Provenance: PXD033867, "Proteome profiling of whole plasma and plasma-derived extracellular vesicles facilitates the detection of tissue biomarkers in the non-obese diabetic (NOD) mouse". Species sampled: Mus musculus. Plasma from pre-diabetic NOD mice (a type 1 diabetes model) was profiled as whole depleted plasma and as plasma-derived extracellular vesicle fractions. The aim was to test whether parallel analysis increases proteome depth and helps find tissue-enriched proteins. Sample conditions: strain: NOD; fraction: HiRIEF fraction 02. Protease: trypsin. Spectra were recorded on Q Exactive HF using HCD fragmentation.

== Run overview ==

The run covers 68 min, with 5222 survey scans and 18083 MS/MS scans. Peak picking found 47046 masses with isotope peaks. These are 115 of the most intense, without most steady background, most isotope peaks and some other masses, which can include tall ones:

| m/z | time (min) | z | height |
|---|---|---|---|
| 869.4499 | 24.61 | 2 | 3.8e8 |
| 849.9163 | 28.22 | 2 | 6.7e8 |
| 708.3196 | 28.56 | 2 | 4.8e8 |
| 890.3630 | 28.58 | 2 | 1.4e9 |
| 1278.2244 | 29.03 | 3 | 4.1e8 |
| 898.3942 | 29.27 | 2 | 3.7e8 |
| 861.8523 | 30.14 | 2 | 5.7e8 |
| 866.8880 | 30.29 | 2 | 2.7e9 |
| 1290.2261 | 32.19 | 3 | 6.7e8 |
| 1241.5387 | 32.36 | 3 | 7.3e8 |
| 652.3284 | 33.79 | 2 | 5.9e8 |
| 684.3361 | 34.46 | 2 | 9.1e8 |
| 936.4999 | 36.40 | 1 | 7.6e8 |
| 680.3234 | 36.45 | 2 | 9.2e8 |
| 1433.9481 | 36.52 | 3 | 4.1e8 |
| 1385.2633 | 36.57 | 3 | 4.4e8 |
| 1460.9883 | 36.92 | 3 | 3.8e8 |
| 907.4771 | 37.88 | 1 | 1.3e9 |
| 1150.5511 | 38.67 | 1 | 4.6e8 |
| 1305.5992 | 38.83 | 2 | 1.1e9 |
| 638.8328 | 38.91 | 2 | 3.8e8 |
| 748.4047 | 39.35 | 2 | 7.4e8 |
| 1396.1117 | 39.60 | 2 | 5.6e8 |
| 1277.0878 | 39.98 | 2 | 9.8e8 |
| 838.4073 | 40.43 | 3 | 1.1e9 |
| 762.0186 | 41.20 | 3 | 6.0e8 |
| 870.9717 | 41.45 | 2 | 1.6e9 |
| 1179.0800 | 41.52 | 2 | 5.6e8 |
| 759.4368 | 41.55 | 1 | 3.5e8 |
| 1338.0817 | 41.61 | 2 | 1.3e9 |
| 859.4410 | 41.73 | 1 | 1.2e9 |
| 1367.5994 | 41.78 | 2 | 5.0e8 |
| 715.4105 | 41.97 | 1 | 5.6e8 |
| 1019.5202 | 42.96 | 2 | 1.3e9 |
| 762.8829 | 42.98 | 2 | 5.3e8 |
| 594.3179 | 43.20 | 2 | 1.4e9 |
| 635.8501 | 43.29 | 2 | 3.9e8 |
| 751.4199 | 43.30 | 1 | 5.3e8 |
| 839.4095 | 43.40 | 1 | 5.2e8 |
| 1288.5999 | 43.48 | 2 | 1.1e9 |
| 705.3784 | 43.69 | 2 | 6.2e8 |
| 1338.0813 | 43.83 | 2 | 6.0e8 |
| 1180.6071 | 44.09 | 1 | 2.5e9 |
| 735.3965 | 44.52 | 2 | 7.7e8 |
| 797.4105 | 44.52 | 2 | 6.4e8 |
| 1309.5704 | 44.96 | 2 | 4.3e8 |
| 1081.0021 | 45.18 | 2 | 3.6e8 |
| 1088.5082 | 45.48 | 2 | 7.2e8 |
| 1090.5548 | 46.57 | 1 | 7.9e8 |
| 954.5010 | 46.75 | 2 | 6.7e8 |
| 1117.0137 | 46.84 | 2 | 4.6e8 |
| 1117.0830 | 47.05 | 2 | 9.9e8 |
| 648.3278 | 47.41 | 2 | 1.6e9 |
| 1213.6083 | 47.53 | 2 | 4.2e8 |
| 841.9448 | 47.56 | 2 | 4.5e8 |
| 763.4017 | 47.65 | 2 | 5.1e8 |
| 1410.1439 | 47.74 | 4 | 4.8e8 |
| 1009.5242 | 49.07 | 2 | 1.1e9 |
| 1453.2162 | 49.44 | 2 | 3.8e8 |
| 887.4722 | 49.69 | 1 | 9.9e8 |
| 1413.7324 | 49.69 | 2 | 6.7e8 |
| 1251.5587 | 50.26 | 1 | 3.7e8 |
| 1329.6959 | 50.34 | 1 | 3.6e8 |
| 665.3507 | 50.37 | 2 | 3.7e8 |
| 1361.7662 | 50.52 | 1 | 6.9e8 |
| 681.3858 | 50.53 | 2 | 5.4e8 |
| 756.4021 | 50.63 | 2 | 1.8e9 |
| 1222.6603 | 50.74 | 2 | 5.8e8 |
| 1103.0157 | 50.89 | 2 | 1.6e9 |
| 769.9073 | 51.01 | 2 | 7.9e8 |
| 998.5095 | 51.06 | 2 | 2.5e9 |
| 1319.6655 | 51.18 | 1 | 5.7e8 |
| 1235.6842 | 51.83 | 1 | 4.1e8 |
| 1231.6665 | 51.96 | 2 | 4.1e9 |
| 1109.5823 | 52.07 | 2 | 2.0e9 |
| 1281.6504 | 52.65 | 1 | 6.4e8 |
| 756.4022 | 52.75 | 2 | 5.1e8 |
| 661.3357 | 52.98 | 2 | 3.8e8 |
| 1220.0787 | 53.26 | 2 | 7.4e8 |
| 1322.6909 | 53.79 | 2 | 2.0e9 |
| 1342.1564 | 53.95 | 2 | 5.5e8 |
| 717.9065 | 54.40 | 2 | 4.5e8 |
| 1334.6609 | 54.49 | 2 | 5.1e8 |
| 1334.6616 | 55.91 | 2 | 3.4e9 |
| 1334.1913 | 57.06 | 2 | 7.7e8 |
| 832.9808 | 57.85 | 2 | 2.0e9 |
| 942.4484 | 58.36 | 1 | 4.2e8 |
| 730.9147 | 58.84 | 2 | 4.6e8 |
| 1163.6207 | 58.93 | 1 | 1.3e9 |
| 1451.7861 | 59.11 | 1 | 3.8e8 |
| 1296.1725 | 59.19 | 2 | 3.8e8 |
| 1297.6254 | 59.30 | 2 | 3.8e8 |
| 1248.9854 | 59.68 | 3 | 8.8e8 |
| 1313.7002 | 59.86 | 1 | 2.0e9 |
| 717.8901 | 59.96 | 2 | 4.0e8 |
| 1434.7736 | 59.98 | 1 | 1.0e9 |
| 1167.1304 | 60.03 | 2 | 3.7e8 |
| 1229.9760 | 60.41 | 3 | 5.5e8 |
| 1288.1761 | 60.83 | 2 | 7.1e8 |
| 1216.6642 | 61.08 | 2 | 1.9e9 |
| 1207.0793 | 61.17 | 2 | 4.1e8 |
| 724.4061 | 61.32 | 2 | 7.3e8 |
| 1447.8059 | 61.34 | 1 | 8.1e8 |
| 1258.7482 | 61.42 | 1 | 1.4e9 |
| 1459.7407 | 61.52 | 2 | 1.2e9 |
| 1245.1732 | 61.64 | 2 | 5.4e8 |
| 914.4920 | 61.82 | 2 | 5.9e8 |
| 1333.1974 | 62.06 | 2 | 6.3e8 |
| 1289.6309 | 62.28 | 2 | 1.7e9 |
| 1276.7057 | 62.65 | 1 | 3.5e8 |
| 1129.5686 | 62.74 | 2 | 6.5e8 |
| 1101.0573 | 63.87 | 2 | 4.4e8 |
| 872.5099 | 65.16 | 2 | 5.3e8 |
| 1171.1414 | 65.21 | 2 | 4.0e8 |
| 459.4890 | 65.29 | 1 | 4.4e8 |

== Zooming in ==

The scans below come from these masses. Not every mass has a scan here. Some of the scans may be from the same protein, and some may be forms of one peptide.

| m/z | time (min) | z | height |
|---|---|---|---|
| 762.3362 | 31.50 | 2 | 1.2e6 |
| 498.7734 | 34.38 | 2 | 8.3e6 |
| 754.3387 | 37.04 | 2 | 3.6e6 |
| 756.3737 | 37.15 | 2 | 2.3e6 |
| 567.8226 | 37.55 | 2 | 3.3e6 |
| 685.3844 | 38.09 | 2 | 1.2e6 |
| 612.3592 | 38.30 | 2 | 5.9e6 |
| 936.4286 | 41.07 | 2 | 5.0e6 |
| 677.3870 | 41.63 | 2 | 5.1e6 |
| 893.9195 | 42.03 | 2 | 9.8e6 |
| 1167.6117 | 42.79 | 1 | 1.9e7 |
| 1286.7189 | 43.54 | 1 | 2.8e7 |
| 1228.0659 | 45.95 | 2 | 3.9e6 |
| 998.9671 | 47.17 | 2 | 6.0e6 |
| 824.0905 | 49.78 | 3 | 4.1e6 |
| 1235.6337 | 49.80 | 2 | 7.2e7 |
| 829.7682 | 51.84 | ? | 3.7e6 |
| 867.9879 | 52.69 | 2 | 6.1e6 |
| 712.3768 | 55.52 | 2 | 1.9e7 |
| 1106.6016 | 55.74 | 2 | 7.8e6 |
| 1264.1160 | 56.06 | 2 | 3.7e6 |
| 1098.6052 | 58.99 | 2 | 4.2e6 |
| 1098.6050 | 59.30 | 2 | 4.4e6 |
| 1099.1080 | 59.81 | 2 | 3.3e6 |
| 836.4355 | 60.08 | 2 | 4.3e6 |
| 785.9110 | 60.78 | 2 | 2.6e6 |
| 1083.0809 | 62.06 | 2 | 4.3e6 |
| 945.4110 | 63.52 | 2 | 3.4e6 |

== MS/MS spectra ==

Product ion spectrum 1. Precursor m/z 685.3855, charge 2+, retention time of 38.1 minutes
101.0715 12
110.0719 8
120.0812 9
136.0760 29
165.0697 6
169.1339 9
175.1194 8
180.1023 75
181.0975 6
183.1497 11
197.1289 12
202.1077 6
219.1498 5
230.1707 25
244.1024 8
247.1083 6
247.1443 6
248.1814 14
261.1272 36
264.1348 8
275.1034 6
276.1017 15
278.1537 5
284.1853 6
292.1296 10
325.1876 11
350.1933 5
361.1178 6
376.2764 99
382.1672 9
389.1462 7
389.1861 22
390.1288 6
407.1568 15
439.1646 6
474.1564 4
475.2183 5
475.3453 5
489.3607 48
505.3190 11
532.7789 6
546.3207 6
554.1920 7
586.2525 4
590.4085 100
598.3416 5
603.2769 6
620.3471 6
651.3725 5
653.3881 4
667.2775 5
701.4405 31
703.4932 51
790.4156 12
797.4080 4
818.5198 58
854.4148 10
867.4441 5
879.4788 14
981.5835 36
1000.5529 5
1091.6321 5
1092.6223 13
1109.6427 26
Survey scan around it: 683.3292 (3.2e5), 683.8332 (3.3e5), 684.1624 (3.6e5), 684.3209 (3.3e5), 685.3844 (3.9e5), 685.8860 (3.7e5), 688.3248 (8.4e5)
Assignment: LM(ox)QYDITIK(tmt)
ID confidence: very high, 99%
Peak annotations:
590.4085,y3
376.2764,y1
818.5198,y5
703.4932,y4
489.3607,y2
981.5835,y6
261.1272,b2
136.0760,imm(Y)
1109.6427,y7
230.1707,intact tag
389.1861,b3
276.1017,internal M(ox)Q
407.1568,internal QYD
1092.6223,y7-17
197.1289,b2-64
101.0715,imm(Q)
325.1876,b3-64
292.1296,internal QY
264.1348,internal QY-28
554.1920,internal M(ox)QYD
546.3207,y7-18^2
439.1646,internal M(ox)QY
603.2769,b5-64
1091.6321,y7-18
667.2775,b5
653.3881,prec-64^2

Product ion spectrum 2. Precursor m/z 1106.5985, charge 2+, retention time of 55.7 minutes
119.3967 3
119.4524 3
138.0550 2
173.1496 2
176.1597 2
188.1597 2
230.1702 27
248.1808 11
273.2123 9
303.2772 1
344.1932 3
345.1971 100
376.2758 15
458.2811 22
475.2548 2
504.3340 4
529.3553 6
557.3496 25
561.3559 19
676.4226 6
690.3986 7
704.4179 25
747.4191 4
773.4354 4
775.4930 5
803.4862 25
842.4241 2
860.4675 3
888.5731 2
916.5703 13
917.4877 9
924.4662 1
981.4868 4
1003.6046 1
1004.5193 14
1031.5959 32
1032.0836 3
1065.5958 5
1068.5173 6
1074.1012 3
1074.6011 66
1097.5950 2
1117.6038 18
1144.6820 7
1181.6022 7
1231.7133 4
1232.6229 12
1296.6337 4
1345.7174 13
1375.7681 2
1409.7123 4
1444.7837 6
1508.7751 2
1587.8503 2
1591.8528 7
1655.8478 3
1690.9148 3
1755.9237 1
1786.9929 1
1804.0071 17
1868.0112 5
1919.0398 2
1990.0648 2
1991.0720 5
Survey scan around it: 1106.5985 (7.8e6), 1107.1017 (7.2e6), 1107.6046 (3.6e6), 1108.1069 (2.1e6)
Assignment: (tmt)-N(deam)LVFVIDISGSM(ox)EGQK(tmt)
ID confidence: very high, 99%
Peak annotations:
345.1971,b1
1074.6011,prec-64^2
1031.5959,b7
230.1702,intact tag
704.4179,b4
803.4862,b5
557.3496,b3
458.2811,b2
561.3559,y3
1117.6038,y9-64
1804.0071,y15-64
376.2758,y1
1004.5193,y8-64
916.5703,b6
1345.7174,y11-64
917.4877,y7-64
1591.8528,y13-64
1181.6022,y9
1144.6820,b8
690.3986,y4
1444.7837,y12-64
676.4226,a4
1068.5173,y8
529.3553,a3
775.4930,a5
1868.0112,y15
1296.6337,y10
1409.7123,y11
773.4354,y5-64
504.3340,y2
981.4868,y7
1231.7133,b9
1690.9148,y14-64
860.4675,y6-64
1655.8478,y13
1508.7751,y12
1097.5950,prec-18^2
888.5731,a6
1375.7681,b11
475.2548,internal FVID
1587.8503,b13-64
924.4662,y6
1003.6046,a7

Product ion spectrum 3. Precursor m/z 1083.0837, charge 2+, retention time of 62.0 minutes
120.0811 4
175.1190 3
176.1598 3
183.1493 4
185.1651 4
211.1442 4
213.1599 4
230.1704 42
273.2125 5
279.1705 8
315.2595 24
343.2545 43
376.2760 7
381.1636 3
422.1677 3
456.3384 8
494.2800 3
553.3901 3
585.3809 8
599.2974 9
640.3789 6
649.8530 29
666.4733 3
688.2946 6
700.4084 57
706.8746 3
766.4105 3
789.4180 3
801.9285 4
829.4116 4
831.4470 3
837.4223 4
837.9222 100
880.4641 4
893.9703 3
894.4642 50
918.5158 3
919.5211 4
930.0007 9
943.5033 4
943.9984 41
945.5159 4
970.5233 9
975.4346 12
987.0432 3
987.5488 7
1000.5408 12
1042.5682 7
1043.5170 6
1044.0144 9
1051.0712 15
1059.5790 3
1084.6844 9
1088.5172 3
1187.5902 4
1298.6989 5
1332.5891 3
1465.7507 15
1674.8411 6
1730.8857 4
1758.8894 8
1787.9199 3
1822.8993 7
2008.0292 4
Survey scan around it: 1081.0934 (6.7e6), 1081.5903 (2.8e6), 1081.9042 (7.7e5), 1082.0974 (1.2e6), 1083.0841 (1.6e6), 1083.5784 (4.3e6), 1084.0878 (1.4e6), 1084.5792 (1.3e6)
Assignment: (tmt)-ILEDMRPVDNFDLVLF
ID confidence: very high, 99%
Peak annotations:
837.9222,b12^2
700.4084,b4
894.4642,b13^2
343.2545,b1
230.1704,intact tag
943.9984,b14^2
649.8530,b9^2
315.2595,a1
1465.7507,y12
1000.5408,b15^2
970.5233,b6-17
456.3384,b2
585.3809,b3
279.1705,y2
1822.8993,y15
987.5488,b6
1674.8411,b12
688.2946,internal PVDNFD
1298.6989,b9
185.1651,internal LV-28
213.1599,internal LV
829.4116,b12-17^2
120.0811,imm(F)
1787.9199,b13
706.8746,b10^2
831.4470,b5

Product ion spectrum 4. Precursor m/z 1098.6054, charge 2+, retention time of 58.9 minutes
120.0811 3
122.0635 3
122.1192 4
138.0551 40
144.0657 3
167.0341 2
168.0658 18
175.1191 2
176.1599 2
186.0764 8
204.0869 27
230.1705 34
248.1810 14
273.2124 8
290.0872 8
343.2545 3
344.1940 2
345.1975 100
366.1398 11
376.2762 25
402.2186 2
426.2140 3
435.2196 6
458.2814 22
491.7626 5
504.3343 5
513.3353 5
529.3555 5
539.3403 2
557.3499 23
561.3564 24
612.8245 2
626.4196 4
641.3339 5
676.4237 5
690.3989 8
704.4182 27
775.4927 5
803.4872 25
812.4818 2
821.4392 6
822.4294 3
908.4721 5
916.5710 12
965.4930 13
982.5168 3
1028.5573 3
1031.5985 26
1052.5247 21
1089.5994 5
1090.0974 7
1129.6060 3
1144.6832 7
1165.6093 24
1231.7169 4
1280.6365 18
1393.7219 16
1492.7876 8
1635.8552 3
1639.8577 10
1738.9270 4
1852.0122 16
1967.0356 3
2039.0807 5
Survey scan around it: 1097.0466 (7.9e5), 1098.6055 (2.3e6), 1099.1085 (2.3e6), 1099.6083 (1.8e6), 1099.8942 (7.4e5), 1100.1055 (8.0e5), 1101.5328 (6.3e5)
Against scan 2, this peptide measures about 15.99 Da lighter. Recurring here: that scan's b6, b7, b8, b9, y1, y2, y3 and y4. Moved by the same mass: scan 2's y6 to 908.4721, y7 to 965.4930, y8 to 1052.5247, y9 to 1165.6093, y10 to 1280.6365.
Assignment: (tmt)-N(deam)LVFVIDISGSMEGQK(tmt)
ID confidence: very high, 99%
Peak annotations:
345.1975,b1
230.1705,intact tag
704.4182,b4
1031.5985,b7
376.2762,y1
803.4872,b5
1165.6093,y9
561.3564,y3
557.3499,b3
458.2814,b2
1052.5247,y8
1280.6365,y10
1852.0122,y15
1393.7219,y11
965.4930,y7
916.5710,b6
1639.8577,y13
690.3989,y4
1492.7876,y12
1090.0974,prec-17^2
1144.6832,b8
821.4392,y5
504.3343,y2
908.4721,y6
676.4237,a4
529.3555,a3
1089.5994,prec-18^2
775.4927,a5
1738.9270,y14
1231.7169,b9
120.0811,imm(F)
1635.8552,b13
539.3403,b3-18

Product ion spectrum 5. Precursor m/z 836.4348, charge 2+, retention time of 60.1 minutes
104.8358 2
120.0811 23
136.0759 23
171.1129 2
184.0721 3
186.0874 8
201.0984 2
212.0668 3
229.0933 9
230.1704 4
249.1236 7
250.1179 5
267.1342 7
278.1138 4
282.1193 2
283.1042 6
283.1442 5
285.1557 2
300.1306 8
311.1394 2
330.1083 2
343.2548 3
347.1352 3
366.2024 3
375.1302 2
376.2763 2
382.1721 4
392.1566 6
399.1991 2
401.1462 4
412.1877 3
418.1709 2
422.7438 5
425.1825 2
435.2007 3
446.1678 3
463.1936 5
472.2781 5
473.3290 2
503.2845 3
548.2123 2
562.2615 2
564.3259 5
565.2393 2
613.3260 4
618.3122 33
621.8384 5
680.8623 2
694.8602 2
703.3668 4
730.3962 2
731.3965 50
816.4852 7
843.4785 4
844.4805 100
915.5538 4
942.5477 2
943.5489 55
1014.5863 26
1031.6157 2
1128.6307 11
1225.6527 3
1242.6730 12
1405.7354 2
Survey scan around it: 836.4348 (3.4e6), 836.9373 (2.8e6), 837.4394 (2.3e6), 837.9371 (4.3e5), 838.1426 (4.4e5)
Assignment: (tmt)-LC(cam)DLLVANNYFT
ID confidence: very high, 99%
Peak annotations:
844.4805,b5
943.5489,b6
731.3965,b4
618.3122,b3
1014.5863,b7
120.0811,imm(F)
136.0759,imm(Y)
1242.6730,b9
1128.6307,b8
229.0933,internal NN
186.0874,internal AN
300.1306,internal ANN
816.4852,a5
249.1236,y2-18
267.1342,y2
392.1566,internal NNY
463.1936,internal ANNY
283.1442,internal YF-28
250.1179,internal NY-28
915.5538,a6
278.1138,internal NY
230.1704,intact tag
343.2548,b1
1225.6527,b9-17
503.2845,b2
412.1877,y3-18
171.1129,internal VA
399.1991,internal VANN
285.1557,internal VAN
311.1394,internal YF
425.1825,internal NYF
201.0984,internal NN-28
1405.7354,b10

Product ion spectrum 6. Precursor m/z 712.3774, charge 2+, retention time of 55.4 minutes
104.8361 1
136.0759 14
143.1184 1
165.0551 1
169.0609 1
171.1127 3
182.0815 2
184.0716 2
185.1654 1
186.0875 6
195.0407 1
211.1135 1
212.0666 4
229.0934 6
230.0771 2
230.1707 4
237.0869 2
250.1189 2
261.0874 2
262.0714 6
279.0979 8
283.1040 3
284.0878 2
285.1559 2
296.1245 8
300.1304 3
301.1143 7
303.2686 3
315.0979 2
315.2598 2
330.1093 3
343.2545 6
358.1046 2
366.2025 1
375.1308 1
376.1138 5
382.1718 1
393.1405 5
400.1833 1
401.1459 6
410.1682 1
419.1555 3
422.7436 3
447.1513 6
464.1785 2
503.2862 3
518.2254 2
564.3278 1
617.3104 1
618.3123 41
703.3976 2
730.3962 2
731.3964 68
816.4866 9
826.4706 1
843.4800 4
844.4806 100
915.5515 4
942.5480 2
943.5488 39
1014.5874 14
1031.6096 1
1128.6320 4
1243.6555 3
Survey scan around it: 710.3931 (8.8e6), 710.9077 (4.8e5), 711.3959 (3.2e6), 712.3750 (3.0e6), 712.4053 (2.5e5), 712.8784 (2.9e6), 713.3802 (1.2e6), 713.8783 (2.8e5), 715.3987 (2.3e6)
Against scan 5, this peptide measures about 248.11 Da lighter. Shared peaks include scan 5's b1, b2, b3, b4, b5, b6, b7 and b8.
Assignment: (tmt)-LC(cam)DLLVANNY
ID confidence: very high, 99%
Peak annotations:
844.4806,b5
731.3964,b4
618.3123,b3
943.5488,b6
136.0759,imm(Y)
1014.5874,b7
816.4866,a5
279.0979,y2-17
296.1245,y2
186.0875,internal AN
229.0934,internal NN
343.2545,b1
393.1405,y3-17
1128.6320,b8
230.1707,intact tag
915.5515,a6
171.1127,internal VA
503.2862,b2
300.1304,internal ANN
315.2598,a1
182.0815,y1
703.3976,a4
285.1559,internal VAN
464.1785,y4-17
826.4706,b5-18
143.1184,internal VA-28
410.1682,y3

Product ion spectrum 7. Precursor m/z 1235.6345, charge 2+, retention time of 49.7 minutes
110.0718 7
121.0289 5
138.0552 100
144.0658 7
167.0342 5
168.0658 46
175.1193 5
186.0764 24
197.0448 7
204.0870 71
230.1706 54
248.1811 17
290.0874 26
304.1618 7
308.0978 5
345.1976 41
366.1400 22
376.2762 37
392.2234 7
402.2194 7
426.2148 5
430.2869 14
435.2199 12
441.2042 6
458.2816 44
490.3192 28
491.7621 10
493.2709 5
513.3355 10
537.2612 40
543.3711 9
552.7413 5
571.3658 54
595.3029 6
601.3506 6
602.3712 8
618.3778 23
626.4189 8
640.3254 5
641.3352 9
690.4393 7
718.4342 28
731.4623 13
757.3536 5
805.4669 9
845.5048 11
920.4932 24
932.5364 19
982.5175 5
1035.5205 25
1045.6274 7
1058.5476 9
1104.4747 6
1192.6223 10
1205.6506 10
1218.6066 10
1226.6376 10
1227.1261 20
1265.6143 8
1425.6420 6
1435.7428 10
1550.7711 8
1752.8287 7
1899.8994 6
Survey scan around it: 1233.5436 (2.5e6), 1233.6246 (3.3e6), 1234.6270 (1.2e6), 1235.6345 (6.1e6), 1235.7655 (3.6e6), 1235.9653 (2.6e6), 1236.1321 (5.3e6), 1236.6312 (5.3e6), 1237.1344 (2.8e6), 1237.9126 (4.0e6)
Assignment: (tmt)-DLLFSDDTEC(cam)LSNLQNK(tmt)
ID confidence: very high, 99%
Peak annotations:
230.1706,intact tag
571.3658,b3
458.2816,b2
345.1976,b1
376.2762,y1
718.4342,b4
490.3192,y2
1035.5205,b7
920.4932,b6
618.3778,y3
1227.1261,prec-17^2
932.5364,y6
430.2869,a2
731.4623,y4
845.5048,y5
1205.6506,y8
1435.7428,y10
1226.6376,prec-18^2
543.3711,a3
805.4669,b5
1550.7711,y11
1265.6143,b9
690.4393,a4
1752.8287,y13
1045.6274,y7
1425.6420,b10
601.3506,y3-17
1899.8994,y14

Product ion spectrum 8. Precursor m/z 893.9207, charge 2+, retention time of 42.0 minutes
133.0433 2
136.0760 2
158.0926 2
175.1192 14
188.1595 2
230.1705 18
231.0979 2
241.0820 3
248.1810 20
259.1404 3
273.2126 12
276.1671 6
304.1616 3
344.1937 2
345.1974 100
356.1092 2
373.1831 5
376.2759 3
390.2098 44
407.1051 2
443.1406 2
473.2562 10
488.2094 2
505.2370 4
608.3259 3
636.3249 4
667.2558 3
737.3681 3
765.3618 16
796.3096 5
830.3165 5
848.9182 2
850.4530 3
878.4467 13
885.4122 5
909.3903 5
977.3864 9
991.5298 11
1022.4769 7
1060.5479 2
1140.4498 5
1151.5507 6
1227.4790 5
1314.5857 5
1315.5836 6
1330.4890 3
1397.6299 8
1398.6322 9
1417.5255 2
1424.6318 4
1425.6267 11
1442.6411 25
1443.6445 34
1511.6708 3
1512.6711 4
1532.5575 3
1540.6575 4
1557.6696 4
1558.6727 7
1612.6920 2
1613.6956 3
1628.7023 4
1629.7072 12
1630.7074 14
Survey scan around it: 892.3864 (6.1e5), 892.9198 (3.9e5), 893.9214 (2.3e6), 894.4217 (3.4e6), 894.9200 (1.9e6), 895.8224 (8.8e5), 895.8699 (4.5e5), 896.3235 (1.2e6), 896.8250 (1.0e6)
Assignment: (tmt)-DQYELLC(cam)MDNTR
ID confidence: very high, 99%
Peak annotations:
345.1974,b1
390.2098,y3
1443.6445,y11+i
1442.6411,y11
230.1705,intact tag
765.3618,b4
175.1192,y1
878.4467,b5
991.5298,b6
1425.6267,y11-17
473.2562,b2
1398.6322,b9+i
1397.6299,b9
1022.4769,y8
1315.5836,y10+i
276.1671,y2
1314.5857,y10
885.4122,prec-17^2
796.3096,y6
373.1831,y3-17
909.3903,y7
505.2370,y4
1424.6318,y11-18
636.3249,b3
1512.6711,b10+i
737.3681,a4
850.4530,a5
259.1404,y2-17
1511.6708,b10
608.3259,a3
158.0926,y1-17
407.1051,internal C(cam)MD
136.0760,imm(Y)
488.2094,y4-17
133.0433,imm(C(cam))

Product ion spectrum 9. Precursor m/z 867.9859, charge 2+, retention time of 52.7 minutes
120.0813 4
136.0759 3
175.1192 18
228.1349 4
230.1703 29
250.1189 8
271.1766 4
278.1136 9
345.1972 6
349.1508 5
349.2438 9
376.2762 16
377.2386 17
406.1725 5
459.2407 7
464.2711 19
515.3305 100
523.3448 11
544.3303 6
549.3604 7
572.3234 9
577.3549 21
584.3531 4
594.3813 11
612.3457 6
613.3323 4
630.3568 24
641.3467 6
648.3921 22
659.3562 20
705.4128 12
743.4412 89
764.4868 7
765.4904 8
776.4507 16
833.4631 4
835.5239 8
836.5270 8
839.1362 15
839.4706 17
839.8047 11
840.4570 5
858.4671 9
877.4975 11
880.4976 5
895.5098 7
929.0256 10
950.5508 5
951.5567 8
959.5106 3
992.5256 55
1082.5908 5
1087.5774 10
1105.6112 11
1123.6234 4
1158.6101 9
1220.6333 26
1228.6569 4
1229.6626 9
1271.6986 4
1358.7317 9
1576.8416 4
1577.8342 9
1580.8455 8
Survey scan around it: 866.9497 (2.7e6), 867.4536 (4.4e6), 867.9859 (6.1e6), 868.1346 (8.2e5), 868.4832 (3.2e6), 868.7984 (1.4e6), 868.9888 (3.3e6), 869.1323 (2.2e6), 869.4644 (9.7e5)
Assignment: (tmt)-FSLAGATN(deam)LN(deam)GGLLR
ID confidence: very high, 99%
Peak annotations:
515.3305,y5
743.4412,y7
992.5256,b8
230.1703,intact tag
1220.6333,b10
630.3568,y6
648.3921,b4
577.3549,b3
464.2711,b2
175.1192,y1
377.2386,b1
776.4507,b6
705.4128,b5
1105.6112,b9
877.4975,b7
1087.5774,y11
349.2438,a1
1358.7317,y14
1158.6101,y12
858.4671,y8
549.3604,a3
271.1766,y2-17
120.0813,imm(F)
228.1349,internal GGL
1271.6986,y13
613.3323,y6-17
959.5106,y9

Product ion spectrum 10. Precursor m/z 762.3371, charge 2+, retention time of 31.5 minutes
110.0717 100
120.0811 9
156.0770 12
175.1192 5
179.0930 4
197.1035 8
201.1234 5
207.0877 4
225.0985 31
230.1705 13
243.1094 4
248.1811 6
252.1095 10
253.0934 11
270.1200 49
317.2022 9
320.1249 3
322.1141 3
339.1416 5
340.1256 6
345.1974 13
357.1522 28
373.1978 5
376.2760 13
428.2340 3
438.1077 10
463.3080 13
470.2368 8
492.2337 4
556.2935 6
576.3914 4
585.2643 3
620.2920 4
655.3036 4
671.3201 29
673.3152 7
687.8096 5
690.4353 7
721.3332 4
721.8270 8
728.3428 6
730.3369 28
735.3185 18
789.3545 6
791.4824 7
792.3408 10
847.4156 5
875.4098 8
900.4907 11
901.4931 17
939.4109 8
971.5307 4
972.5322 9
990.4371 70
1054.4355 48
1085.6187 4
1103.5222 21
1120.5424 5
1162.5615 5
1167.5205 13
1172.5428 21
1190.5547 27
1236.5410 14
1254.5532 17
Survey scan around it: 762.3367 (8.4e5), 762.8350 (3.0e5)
Assignment: (tmt)-DM(ox)QDGFDISHN
ID confidence: very high, 99%
Peak annotations:
110.0717,imm(H)
990.4371,b7-64
270.1200,y2
1054.4355,b7
225.0985,internal SH
671.3201,b4-64
730.3369,prec-64^2
357.1522,y3
1190.5547,b9-64
1103.5222,b8-64
735.3185,b4
1254.5532,b9
1236.5410,b9-18
230.1705,intact tag
1167.5205,b8
345.1974,b1
253.0934,y2-17
792.3408,b5
252.1095,y2-18
120.0811,imm(F)
317.2022,a1
875.4098,b6-64
470.2368,y4
939.4109,b6
197.1035,internal SH-28
728.3428,b5-64
789.3545,y7
340.1256,y3-17
556.2935,b3-64
339.1416,y3-18
201.1234,internal IS
207.0877,internal SH-18
492.2337,b2
620.2920,b3
585.2643,y5
320.1249,internal DGF
428.2340,b2-64

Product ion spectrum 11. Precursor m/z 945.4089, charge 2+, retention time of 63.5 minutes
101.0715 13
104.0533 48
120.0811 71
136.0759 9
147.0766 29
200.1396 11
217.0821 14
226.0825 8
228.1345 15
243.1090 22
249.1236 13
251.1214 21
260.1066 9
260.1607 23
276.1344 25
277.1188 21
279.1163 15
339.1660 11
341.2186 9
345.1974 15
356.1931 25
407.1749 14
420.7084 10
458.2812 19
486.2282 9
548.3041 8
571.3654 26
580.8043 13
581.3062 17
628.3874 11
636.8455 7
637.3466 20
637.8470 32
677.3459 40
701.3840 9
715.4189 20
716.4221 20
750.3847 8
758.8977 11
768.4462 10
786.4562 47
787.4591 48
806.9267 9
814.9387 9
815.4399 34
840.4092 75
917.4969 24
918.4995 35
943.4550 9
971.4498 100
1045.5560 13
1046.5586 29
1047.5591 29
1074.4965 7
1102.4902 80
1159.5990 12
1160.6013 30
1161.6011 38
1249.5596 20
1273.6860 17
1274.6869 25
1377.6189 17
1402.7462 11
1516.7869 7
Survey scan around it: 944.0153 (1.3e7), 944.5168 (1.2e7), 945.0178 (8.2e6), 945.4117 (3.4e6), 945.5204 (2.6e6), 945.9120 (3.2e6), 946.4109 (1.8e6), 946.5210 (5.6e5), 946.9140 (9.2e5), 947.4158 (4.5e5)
Assignment: (tmt)-NGFEYMMFQMFES
ID confidence: very high, 99%
Peak annotations:
971.4498,b6
1102.4902,b7
840.4092,b5
120.0811,imm(F)
104.0533,imm(M)
677.3459,b4
1249.5596,b8
1377.6189,b9
217.0821,y2-18
407.1749,internal MFQ
101.0715,imm(Q)
136.0759,imm(Y)
943.4550,a6
548.3041,b3
1074.4965,a7

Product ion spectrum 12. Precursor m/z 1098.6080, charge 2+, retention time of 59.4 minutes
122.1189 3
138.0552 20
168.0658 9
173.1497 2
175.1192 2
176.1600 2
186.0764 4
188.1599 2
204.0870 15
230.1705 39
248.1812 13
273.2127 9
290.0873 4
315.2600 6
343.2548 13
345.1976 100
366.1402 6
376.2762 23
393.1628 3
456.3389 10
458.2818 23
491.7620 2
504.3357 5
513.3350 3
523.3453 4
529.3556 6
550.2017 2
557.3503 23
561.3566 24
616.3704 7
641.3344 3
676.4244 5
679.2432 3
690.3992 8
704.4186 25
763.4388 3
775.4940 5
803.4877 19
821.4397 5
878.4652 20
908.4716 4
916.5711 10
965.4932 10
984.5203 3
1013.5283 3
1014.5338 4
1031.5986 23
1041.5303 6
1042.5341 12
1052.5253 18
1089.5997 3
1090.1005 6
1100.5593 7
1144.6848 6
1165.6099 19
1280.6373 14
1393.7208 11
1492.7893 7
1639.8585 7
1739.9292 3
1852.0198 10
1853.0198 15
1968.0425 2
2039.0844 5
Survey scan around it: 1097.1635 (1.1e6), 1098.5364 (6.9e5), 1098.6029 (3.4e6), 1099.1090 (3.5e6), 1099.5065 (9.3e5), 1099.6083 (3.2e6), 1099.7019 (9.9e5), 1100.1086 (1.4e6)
Same precursor as scan 4. Recurring here: scan 4's y7, y8, y9, y10, y11, y12, y13 and y15.
Assignment: (tmt)-N(deam)LVFVIDISGSMEGQK(tmt)
ID confidence: very high, 99%
Peak annotations:
345.1976,b1
230.1705,intact tag
704.4186,b4
561.3566,y3
458.2818,b2
376.2762,y1
557.3503,b3
1031.5986,b7
1165.6099,y9
803.4877,b5
1052.5253,y8
1853.0198,y15+i
1280.6373,y10
1393.7208,y11
916.5711,b6
965.4932,y7
1852.0198,y15
690.3992,y4
1492.7893,y12
1639.8585,y13
529.3556,a3
1144.6848,b8
1090.1005,prec-17^2
821.4397,y5
676.4244,a4
775.4940,a5
504.3357,y2
908.4716,y6
1089.5997,prec-18^2

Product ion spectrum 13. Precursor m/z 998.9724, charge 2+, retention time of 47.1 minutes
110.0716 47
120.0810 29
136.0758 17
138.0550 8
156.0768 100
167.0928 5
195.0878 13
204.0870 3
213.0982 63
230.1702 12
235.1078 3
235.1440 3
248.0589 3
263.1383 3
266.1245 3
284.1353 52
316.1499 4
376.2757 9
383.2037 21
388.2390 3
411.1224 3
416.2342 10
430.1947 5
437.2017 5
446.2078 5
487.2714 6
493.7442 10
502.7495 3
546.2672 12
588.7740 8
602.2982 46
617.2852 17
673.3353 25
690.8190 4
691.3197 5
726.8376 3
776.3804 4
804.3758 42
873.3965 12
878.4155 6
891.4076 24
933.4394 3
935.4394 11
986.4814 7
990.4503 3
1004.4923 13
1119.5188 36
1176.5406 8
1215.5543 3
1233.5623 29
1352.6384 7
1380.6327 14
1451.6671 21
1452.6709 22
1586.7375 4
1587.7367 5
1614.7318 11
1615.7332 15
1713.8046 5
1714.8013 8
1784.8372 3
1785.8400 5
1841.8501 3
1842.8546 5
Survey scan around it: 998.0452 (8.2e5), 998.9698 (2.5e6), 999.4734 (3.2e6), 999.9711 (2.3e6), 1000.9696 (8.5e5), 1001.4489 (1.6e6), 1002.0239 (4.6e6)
Assignment: (tmt)-GEADAMSLDGGFAYVAGH
ID confidence: very high, 99%
Peak annotations:
156.0768,y1
213.0982,y2
284.1353,y3
110.0716,imm(H)
602.2982,b4
804.3758,b6
1119.5188,b9
1233.5623,b11
120.0810,imm(F)
673.3353,b5
891.4076,b7
1452.6709,b13+i
1451.6671,b13
383.2037,y4
136.0758,imm(Y)
1615.7332,b14+i
1380.6327,b12
195.0878,y2-18
1004.4923,b8
230.1702,intact tag
546.2672,y5
873.3965,b7-18
1614.7318,b14
416.2342,b2
1714.8013,b15+i
1176.5406,b10
1352.6384,a12
986.4814,b8-18
487.2714,b3
878.4155,y9
1842.8546,b17+i
1785.8400,b16+i
1713.8046,b15
1587.7367,a14+i
316.1499,internal SLD
776.3804,a6
1586.7375,a14
235.1078,internal AY
235.1440,internal YV-28
388.2390,a2
266.1245,y3-18
1784.8372,b16
1215.5543,b11-18
263.1383,internal YV
1841.8501,b17
990.4503,prec-17^2

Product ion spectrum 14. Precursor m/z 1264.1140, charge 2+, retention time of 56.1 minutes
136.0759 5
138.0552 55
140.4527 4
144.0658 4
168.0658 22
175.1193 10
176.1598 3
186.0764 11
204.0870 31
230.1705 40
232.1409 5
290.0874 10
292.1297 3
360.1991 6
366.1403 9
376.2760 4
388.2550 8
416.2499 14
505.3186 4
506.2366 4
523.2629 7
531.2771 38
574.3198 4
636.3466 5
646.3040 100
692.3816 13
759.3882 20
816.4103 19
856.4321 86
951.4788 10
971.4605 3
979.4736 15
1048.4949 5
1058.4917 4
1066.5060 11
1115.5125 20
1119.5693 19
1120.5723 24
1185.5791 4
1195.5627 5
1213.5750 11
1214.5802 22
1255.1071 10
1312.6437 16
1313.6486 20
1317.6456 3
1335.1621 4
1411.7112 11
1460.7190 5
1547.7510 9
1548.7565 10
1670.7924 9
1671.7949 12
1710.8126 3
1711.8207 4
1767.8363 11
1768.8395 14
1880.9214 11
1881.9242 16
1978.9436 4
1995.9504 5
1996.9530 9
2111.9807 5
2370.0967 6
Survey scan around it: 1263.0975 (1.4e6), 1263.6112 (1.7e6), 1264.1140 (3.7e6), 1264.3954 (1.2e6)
Assignment: (tmt)-WDDIGYSFVVGSDGYLYQGR at M+1
ID confidence: high, 90%
Peak annotations:
646.3040,b3
856.4321,y7
230.1705,intact tag
531.2771,b2
1214.5802,y11
1115.5125,y10
1313.6486,y12
759.3882,b4
816.4103,b5
1881.9242,y17+i
1312.6437,b9
979.4736,b6
416.2499,b1
1768.8395,y16+i
1671.7949,b13+i
1767.8363,y16
1411.7112,b10
1213.5750,b8
1880.9214,y17
1066.5060,b7
951.4788,a6
1548.7565,y14+i
175.1193,y1
1255.1071,prec-17^2
1670.7924,b13
1547.7510,y14
1996.9530,y18+i
388.2550,a1
523.2629,y4
360.1991,y3
1048.4949,b7-18
1195.5627,b8-18
136.0759,imm(Y)
1995.9504,y18
1460.7190,y13
232.1409,y2
636.3466,y5
1058.4917,y9
1711.8207,y15+i
1185.5791,a8
506.2366,y4-17
971.4605,y8
1710.8126,y15
292.1297,internal YQ

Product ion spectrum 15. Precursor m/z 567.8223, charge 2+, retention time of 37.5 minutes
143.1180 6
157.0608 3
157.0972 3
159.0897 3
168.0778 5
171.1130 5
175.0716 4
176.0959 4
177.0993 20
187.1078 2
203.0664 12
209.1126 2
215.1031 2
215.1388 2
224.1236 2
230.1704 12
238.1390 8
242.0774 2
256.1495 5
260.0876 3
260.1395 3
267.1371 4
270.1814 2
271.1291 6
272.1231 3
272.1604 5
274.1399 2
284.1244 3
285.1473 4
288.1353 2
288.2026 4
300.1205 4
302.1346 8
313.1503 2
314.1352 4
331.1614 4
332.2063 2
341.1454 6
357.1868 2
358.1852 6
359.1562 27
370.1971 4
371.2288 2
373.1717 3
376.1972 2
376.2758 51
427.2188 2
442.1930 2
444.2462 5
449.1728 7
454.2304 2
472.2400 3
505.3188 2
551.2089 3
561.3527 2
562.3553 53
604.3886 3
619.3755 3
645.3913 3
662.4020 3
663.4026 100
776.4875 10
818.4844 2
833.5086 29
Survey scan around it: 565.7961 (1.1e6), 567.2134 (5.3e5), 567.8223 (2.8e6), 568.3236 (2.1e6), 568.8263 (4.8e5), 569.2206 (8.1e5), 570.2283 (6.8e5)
Assignment: SDVGITWK(tmt)
ID confidence: very high, 99%
Peak annotations:
663.4026,y3
562.3553,y2
376.2758,y1
833.5086,y5
359.1562,b4
203.0664,b2
230.1704,intact tag
776.4875,y4
302.1346,b3
143.1180,internal GI-28
341.1454,b4-18
272.1604,internal GIT
171.1130,internal GI
444.2462,a5
175.0716,a2
331.1614,a4
272.1231,internal DVG
157.0972,internal VG
284.1244,b3-18
645.3913,y3-18
472.2400,b5
260.1395,internal TW-28
159.0897,imm(W)
187.1078,internal DV-28
215.1388,internal IT
288.1353,internal TW
215.1031,internal DV
454.2304,b5-18
371.2288,internal VGIT
274.1399,a3
270.1814,internal VGI

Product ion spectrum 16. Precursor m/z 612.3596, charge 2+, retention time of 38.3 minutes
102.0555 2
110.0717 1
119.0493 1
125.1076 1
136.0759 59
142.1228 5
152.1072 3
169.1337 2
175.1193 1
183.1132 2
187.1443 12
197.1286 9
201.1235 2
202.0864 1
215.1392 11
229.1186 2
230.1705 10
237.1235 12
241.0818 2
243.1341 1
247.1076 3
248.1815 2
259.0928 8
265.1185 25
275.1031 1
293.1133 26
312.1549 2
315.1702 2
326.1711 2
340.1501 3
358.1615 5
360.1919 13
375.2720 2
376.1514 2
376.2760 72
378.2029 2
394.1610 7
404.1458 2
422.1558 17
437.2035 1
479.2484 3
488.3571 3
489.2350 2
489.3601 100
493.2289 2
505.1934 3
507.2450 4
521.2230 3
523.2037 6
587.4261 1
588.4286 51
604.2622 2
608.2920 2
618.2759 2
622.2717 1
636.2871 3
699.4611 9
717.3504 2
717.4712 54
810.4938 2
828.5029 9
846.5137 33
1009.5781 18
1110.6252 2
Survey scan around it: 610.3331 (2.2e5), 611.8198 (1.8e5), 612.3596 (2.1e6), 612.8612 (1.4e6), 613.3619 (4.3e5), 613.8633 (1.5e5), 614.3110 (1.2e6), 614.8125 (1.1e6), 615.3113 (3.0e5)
Assignment: LTYEEVLK(tmt)
ID confidence: very high, 99%
Peak annotations:
489.3601,y2
376.2760,y1
136.0759,imm(Y)
717.4712,y4
588.4286,y3
846.5137,y5
293.1133,internal YE
265.1185,internal TY
1009.5781,y6
422.1558,internal YEE
360.1919,b3-18
237.1235,internal TY-28
187.1443,a2
215.1392,b2
230.1705,intact tag
197.1286,b2-18
699.4611,y4-18
828.5029,y5-18
259.0928,internal EE
394.1610,internal TYE
523.2037,internal TYEE
358.1615,internal EEV
507.2450,b4
247.1076,internal TY-18
521.2230,internal YEEV
340.1501,internal EEV-18
479.2484,a4
636.2871,b5
618.2759,b5-18
1110.6252,y7
241.0818,internal EE-18
489.2350,b4-18
376.1514,internal TYE-18
229.1186,internal EV
378.2029,b3
102.0555,imm(E)
201.1235,internal EV-28
608.2920,a5
404.1458,internal YEE-18
717.3504,b6-18
275.1031,internal YE-18

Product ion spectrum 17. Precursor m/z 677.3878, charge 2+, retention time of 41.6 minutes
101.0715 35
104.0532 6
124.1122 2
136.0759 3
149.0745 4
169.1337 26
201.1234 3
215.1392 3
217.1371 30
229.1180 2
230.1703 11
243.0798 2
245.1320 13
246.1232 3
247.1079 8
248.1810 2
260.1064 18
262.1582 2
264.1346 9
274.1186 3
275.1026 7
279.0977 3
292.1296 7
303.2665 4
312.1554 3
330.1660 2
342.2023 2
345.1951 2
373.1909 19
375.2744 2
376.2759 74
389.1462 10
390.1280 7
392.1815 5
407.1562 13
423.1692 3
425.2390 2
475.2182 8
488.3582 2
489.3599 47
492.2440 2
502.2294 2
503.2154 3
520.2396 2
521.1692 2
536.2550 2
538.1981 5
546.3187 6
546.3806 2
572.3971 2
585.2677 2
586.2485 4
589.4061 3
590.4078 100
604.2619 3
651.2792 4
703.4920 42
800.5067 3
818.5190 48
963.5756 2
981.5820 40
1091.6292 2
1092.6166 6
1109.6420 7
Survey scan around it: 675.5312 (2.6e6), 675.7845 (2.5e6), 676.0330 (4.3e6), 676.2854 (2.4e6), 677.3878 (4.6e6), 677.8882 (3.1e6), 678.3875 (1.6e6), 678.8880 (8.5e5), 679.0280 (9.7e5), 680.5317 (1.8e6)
Against scan 1, this peptide measures about 16.00 Da lighter. Shared peaks include that scan's y1, y2, y3, y4, y5, y6 and y7. Moved by the same mass: that scan's b2 to 245.1320, b3 to 373.1909, b5 to 651.2792.
Assignment: LMQYDITIK(tmt)
ID confidence: very high, 99%
Peak annotations:
590.4078,y3
376.2759,y1
818.5190,y5
489.3599,y2
703.4920,y4
981.5820,y6
101.0715,imm(Q)
217.1371,a2
373.1909,b3
260.1064,internal MQ
245.1320,b2
407.1562,internal QYD
230.1703,intact tag
264.1346,internal QY-28
1109.6420,y7
292.1296,internal QY
104.0532,imm(M)
546.3187,y7-18^2
1092.6166,y7-17
392.1815,internal YDI
538.1981,internal MQYD
651.2792,b5
423.1692,internal MQY
215.1392,internal IT
136.0759,imm(Y)
201.1234,internal DI-28
279.0977,internal YD
312.1554,internal DIT-18
800.5067,y5-18
572.3971,y3-18
536.2550,b4
330.1660,internal DIT
229.1180,internal DI
963.5756,y6-18
1091.6292,y7-18
520.2396,internal QYDI
345.1951,a3

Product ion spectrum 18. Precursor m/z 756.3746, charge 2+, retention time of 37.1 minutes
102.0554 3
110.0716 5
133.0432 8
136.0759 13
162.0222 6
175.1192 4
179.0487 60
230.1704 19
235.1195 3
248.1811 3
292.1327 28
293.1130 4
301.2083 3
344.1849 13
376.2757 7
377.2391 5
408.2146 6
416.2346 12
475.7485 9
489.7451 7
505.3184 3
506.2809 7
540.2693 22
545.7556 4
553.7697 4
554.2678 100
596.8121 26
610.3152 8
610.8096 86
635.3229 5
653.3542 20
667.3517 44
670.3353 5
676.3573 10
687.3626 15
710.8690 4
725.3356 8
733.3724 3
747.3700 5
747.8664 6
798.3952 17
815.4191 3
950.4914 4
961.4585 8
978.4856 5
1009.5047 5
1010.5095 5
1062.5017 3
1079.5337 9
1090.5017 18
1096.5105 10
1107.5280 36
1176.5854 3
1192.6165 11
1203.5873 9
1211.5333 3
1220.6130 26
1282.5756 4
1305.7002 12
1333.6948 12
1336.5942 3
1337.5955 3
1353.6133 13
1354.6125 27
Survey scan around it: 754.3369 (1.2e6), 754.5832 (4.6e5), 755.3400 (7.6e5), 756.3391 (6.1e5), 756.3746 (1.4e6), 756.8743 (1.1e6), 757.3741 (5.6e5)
Assignment: (tmt)-ADRDQYELLC(cam)
ID confidence: very high, 99%
Peak annotations:
554.2678,b7^2
610.8096,b8^2
179.0487,y1
667.3517,b9^2
1107.5280,b7
292.1327,y2
1220.6130,b8
230.1704,intact tag
1090.5017,b7-17
798.3952,b5-17
687.3626,b4
136.0759,imm(Y)
1305.7002,a9
1333.6948,b9
416.2346,b2
1192.6165,a8
1096.5105,y8
1079.5337,a7
1203.5873,b8-17
133.0432,imm(C(cam))
961.4585,b6-17
489.7451,b6^2
408.2146,b5^2
747.8664,prec-17^2
670.3353,b4-17
747.3700,prec-18^2
978.4856,b6
950.4914,a6
293.1130,internal YE
545.7556,b7-17^2
301.2083,b1
1211.5333,y9
815.4191,b5
102.0554,imm(E)

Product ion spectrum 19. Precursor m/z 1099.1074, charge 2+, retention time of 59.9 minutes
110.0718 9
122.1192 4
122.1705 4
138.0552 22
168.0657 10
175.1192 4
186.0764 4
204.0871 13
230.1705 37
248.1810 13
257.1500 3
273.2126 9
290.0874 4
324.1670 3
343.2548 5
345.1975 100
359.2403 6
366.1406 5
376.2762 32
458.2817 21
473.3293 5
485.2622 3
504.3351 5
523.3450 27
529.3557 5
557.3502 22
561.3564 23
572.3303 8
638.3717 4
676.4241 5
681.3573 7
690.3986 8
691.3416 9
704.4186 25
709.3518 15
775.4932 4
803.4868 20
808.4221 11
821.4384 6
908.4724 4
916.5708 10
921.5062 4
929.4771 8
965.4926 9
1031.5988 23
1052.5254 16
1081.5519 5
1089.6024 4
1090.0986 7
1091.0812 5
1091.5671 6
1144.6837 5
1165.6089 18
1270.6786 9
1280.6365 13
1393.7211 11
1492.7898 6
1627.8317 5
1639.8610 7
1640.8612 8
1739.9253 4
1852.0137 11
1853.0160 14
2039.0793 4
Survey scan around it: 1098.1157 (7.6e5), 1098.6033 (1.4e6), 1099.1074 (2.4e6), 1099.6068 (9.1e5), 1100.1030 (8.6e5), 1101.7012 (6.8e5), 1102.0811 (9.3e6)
Assignment: (tmt)-N(deam)LVFVIDISGSMEGQK(tmt) at M+1
ID confidence: high, 90%
Peak annotations:
345.1975,b1
230.1705,intact tag
376.2762,y1
704.4186,b4
1031.5988,b7
561.3564,y3
557.3502,b3
458.2817,b2
803.4868,b5
1165.6089,y9
1052.5254,y8
1853.0160,y15+i
1280.6365,y10
1393.7211,y11
1852.0137,y15
916.5708,b6
965.4926,y7
1640.8612,y13+i
690.3986,y4
1090.0986,prec-17^2
1639.8610,y13
821.4384,y5
1492.7898,y12
1144.6837,b8
676.4241,a4
529.3557,a3
504.3351,y2
775.4932,a5
908.4724,y6
1089.6024,prec-18^2

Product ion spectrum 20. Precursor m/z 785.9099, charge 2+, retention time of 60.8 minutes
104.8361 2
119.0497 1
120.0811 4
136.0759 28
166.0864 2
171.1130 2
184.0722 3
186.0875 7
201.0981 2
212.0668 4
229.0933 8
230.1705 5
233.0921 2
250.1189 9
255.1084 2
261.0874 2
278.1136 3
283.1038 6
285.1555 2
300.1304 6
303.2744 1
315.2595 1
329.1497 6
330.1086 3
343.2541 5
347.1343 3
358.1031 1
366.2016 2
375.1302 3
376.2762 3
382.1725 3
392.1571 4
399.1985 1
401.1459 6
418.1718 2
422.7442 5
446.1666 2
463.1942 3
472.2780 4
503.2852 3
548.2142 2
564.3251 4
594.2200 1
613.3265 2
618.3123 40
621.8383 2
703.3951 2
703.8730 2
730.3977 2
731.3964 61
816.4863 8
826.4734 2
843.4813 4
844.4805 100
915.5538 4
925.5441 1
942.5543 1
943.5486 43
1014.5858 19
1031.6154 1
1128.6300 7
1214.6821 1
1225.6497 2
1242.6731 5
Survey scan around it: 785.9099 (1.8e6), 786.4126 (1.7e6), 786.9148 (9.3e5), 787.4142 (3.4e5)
Relative to scan 5, this peptide measures about 101.05 Da lighter. Recurring here: that scan's b2, b3, b4, b5, b6, b7, b8 and b9. Shifted by that mass: that scan's y2 to 166.0864 (y1 here).
Assignment: (tmt)-LC(cam)DLLVANNYF
ID confidence: very high, 99%
Peak annotations:
844.4805,b5
731.3964,b4
943.5486,b6
618.3123,b3
136.0759,imm(Y)
1014.5858,b7
250.1189,internal NY-28
816.4863,a5
229.0933,internal NN
186.0875,internal AN
1128.6300,b8
300.1304,internal ANN
329.1497,y2
343.2541,b1
1242.6731,b9
230.1705,intact tag
120.0811,imm(F)
915.5538,a6
392.1571,internal NNY
278.1136,internal NY
463.1942,internal ANNY
503.2852,b2
171.1130,internal VA
1225.6497,b9-17
166.0864,y1
201.0981,internal NN-28
285.1555,internal VAN
826.4734,b5-18
1214.6821,a9
925.5441,b6-18
399.1985,internal VANN
315.2595,a1

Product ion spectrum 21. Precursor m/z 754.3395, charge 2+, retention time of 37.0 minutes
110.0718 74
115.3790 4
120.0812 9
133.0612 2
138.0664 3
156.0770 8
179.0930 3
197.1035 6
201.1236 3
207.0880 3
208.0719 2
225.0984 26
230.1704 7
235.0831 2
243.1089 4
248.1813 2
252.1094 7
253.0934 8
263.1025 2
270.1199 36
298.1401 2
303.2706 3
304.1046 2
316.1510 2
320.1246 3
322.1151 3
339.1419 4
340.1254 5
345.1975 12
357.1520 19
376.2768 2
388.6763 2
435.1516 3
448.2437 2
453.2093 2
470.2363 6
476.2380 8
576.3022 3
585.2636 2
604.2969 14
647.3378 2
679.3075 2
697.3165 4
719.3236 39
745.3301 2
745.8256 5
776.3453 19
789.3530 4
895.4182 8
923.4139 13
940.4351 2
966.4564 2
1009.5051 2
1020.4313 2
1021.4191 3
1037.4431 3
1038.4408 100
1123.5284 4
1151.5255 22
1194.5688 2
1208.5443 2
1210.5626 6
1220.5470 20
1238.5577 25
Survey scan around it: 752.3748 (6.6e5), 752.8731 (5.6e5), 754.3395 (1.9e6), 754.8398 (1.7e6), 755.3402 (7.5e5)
Against scan 10, the neutral mass is about 16.00 Da lighter. The peaks in common include that scan's b1, y2, y3, y4, y5 and y7. Moved by the same mass: that scan's b2 to 476.2380, b3 to 604.2969, b4 to 719.3236, b5 to 776.3453, b6 to 923.4139.
Assignment: (tmt)-DMQDGFDISHN
ID confidence: very high, 99%
Peak annotations:
1038.4408,b7
110.0718,imm(H)
719.3236,b4
270.1199,y2
225.0984,internal SH
1238.5577,b9
1151.5255,b8
1220.5470,b9-18
357.1520,y3
776.3453,b5
604.2969,b3
923.4139,b6
345.1975,b1
120.0812,imm(F)
253.0934,y2-17
895.4182,a6
476.2380,b2
252.1094,y2-18
230.1704,intact tag
470.2363,y4
197.1035,internal SH-28
1210.5626,a9
340.1254,y3-17
745.8256,prec-17^2
1123.5284,a8
789.3530,y7
339.1419,y3-18
207.0880,internal SH-18
201.1236,internal IS
1021.4191,b7-17
320.1246,internal DGF
435.1516,internal DGFD
576.3022,a3
263.1025,internal FD
679.3075,b10-18^2
1020.4313,b7-18
745.3301,prec-18^2
448.2437,a2
585.2636,y5
133.0612,y1
453.2093,y4-17
316.1510,internal DIS
298.1401,internal DIS-18

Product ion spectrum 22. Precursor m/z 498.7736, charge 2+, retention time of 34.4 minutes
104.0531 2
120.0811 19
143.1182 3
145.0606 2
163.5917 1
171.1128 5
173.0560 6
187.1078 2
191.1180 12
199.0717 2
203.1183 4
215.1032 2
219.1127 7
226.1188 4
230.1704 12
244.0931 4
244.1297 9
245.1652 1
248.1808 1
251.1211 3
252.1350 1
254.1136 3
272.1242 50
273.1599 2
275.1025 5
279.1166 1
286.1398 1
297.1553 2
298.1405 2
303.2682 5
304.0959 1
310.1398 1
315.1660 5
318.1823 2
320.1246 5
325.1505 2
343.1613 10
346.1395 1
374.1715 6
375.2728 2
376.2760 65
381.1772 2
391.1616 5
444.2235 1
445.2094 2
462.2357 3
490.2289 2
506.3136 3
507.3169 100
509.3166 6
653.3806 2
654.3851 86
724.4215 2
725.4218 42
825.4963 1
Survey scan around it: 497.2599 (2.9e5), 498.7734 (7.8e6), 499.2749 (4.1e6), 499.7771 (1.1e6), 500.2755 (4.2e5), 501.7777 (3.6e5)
Assignment: GDVAFMK(tmt)
ID confidence: high, 95%
Peak annotations:
507.3169,y2
654.3851,y3
376.2760,y1
272.1242,b3
725.4218,y4
120.0811,imm(F)
191.1180,internal AF-28
230.1704,intact tag
343.1613,b4
244.1297,a3
219.1127,internal AF
173.0560,b2
315.1660,a4
171.1128,internal VA
143.1182,internal VA-28
251.1211,internal FM-28
254.1136,b3-18
462.2357,a5
145.0606,a2
187.1078,internal DV-28
215.1032,internal DV
318.1823,internal VAF
104.0531,imm(M)
490.2289,b5
325.1505,b4-18
286.1398,internal DVA
279.1166,internal FM

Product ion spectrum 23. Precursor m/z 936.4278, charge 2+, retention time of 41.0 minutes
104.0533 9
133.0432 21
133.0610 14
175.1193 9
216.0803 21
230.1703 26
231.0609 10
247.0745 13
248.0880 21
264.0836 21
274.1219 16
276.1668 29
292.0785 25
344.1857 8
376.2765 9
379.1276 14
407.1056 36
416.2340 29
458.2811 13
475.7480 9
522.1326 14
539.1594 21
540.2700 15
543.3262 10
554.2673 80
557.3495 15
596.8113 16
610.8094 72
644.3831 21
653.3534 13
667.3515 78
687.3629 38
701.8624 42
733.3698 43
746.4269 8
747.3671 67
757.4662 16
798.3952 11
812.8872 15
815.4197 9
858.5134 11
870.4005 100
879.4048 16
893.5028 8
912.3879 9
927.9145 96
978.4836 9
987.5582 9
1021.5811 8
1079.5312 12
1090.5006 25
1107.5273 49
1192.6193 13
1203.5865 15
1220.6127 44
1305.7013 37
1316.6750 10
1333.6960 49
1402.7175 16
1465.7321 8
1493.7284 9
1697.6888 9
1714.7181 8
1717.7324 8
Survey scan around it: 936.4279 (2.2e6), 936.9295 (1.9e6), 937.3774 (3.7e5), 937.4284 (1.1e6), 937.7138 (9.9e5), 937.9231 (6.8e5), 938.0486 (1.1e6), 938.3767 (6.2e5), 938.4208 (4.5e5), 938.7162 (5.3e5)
Compared with scan 18, the neutral mass is about 360.11 Da heavier. The peaks in common include scan 18's b5, b6, b7, b7^2, b8, b8^2, b9 and b9^2. Shifted by that mass: scan 18's y1 to 539.1594 (y4 here).
Assignment: (tmt)-ADRDQYELLC(cam)MDN
ID confidence: very high, 99%
Peak annotations:
870.4005,b12^2
927.9145,prec-17^2
554.2673,b7^2
667.3515,b9^2
610.8094,b8^2
747.3671,b10^2
1107.5273,b7
1333.6960,b9
1220.6127,b8
687.3629,b4
1305.7013,a9
407.1056,internal C(cam)MD
416.2340,b2
230.1703,intact tag
1090.5006,b7-17
292.0785,internal C(cam)M
264.0836,internal C(cam)M-28
539.1594,y4
133.0432,imm(C(cam))
248.0880,y2
274.1219,internal LC(cam)
1203.5865,b8-17
812.8872,b11^2
133.0610,y1
522.1326,y4-17
379.1276,y3
247.0745,internal MD
1192.6193,a8
1079.5312,a7
798.3952,b5-17
231.0609,y2-17
1316.6750,b9-17
104.0533,imm(M)
815.4197,b5
1493.7284,b10
978.4836,b6
1465.7321,a10

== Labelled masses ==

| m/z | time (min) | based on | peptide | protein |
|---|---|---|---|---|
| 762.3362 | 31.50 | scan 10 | (tmt)-DM(ox)QDGFDISHN | Lrg1 |
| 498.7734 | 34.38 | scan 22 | GDVAFMK(tmt) | Inhca |
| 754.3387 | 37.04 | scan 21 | (tmt)-DMQDGFDISHN | Lrg1 |
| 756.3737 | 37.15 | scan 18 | (tmt)-ADRDQYELLC(cam) | Inhca (or a close relative) |
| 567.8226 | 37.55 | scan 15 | SDVGITWK(tmt) | Inhca |
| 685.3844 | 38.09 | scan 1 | LM(ox)QYDITIK(tmt) | Itih1 |
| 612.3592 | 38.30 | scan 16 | LTYEEVLK(tmt) | Itih1 |
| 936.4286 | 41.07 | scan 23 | (tmt)-ADRDQYELLC(cam)MDN | Inhca |
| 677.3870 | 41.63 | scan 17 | LMQYDITIK(tmt) | Itih1 |
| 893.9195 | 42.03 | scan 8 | (tmt)-DQYELLC(cam)MDNTR | Inhca |
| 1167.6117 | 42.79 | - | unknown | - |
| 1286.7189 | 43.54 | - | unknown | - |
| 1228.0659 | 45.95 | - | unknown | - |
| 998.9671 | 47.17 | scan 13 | (tmt)-GEADAMSLDGGFAYVAGH | Inhca |
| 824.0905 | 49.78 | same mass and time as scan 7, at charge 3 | (tmt)-DLLFSDDTEC(cam)LSNLQNK(tmt) | Inhca |
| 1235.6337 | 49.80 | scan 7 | (tmt)-DLLFSDDTEC(cam)LSNLQNK(tmt) | Inhca |
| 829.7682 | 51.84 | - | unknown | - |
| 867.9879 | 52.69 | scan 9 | (tmt)-FSLAGATN(deam)LN(deam)GGLLR | Itih1 |
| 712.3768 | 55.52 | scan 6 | (tmt)-LC(cam)DLLVANNY | Itih1 |
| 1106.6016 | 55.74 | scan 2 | (tmt)-N(deam)LVFVIDISGSM(ox)EGQK(tmt) | Itih1 |
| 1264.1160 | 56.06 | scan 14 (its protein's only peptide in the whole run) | (tmt)-WDDIGYSFVVGSDGYLYQGR at M+1 | Pglyrp2 (rests on one peptide) |
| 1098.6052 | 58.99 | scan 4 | (tmt)-N(deam)LVFVIDISGSMEGQK(tmt) | Itih1 |
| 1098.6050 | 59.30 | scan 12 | (tmt)-N(deam)LVFVIDISGSMEGQK(tmt) | Itih1 |
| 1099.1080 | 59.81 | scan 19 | (tmt)-N(deam)LVFVIDISGSMEGQK(tmt) at M+1 | Itih1 |
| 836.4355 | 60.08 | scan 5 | (tmt)-LC(cam)DLLVANNYFT | Itih1 |
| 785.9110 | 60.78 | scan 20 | (tmt)-LC(cam)DLLVANNYF | Itih1 |
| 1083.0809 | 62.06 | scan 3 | (tmt)-ILEDMRPVDNFDLVLF | Itih1 |
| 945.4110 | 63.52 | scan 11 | (tmt)-NGFEYMMFQMFES | Inhca |

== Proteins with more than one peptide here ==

- Scans 1, 2, 3, 4, 5, 6, 9, 12, 16, 17, 19 and 20: 8 peptides of Inter-alpha-trypsin inhibitor heavy chain H1 (Itih1, Q61702). These scans cover residues 159-166, 169-177, 264-275, 289-304, 315-330 and 359-373 of its 907 residues.
- Scans 7, 8, 11, 13, 15, 18, 22 and 23: 8 peptides of Inhibitor of carbonic anhydrase (Inhca, Q9DBD0). These scans cover residues 237-251, 397-414, 455-462, 550-556, 633-645 and 649-665 of its 700 residues. 1 of the peptides could also come from a close relative.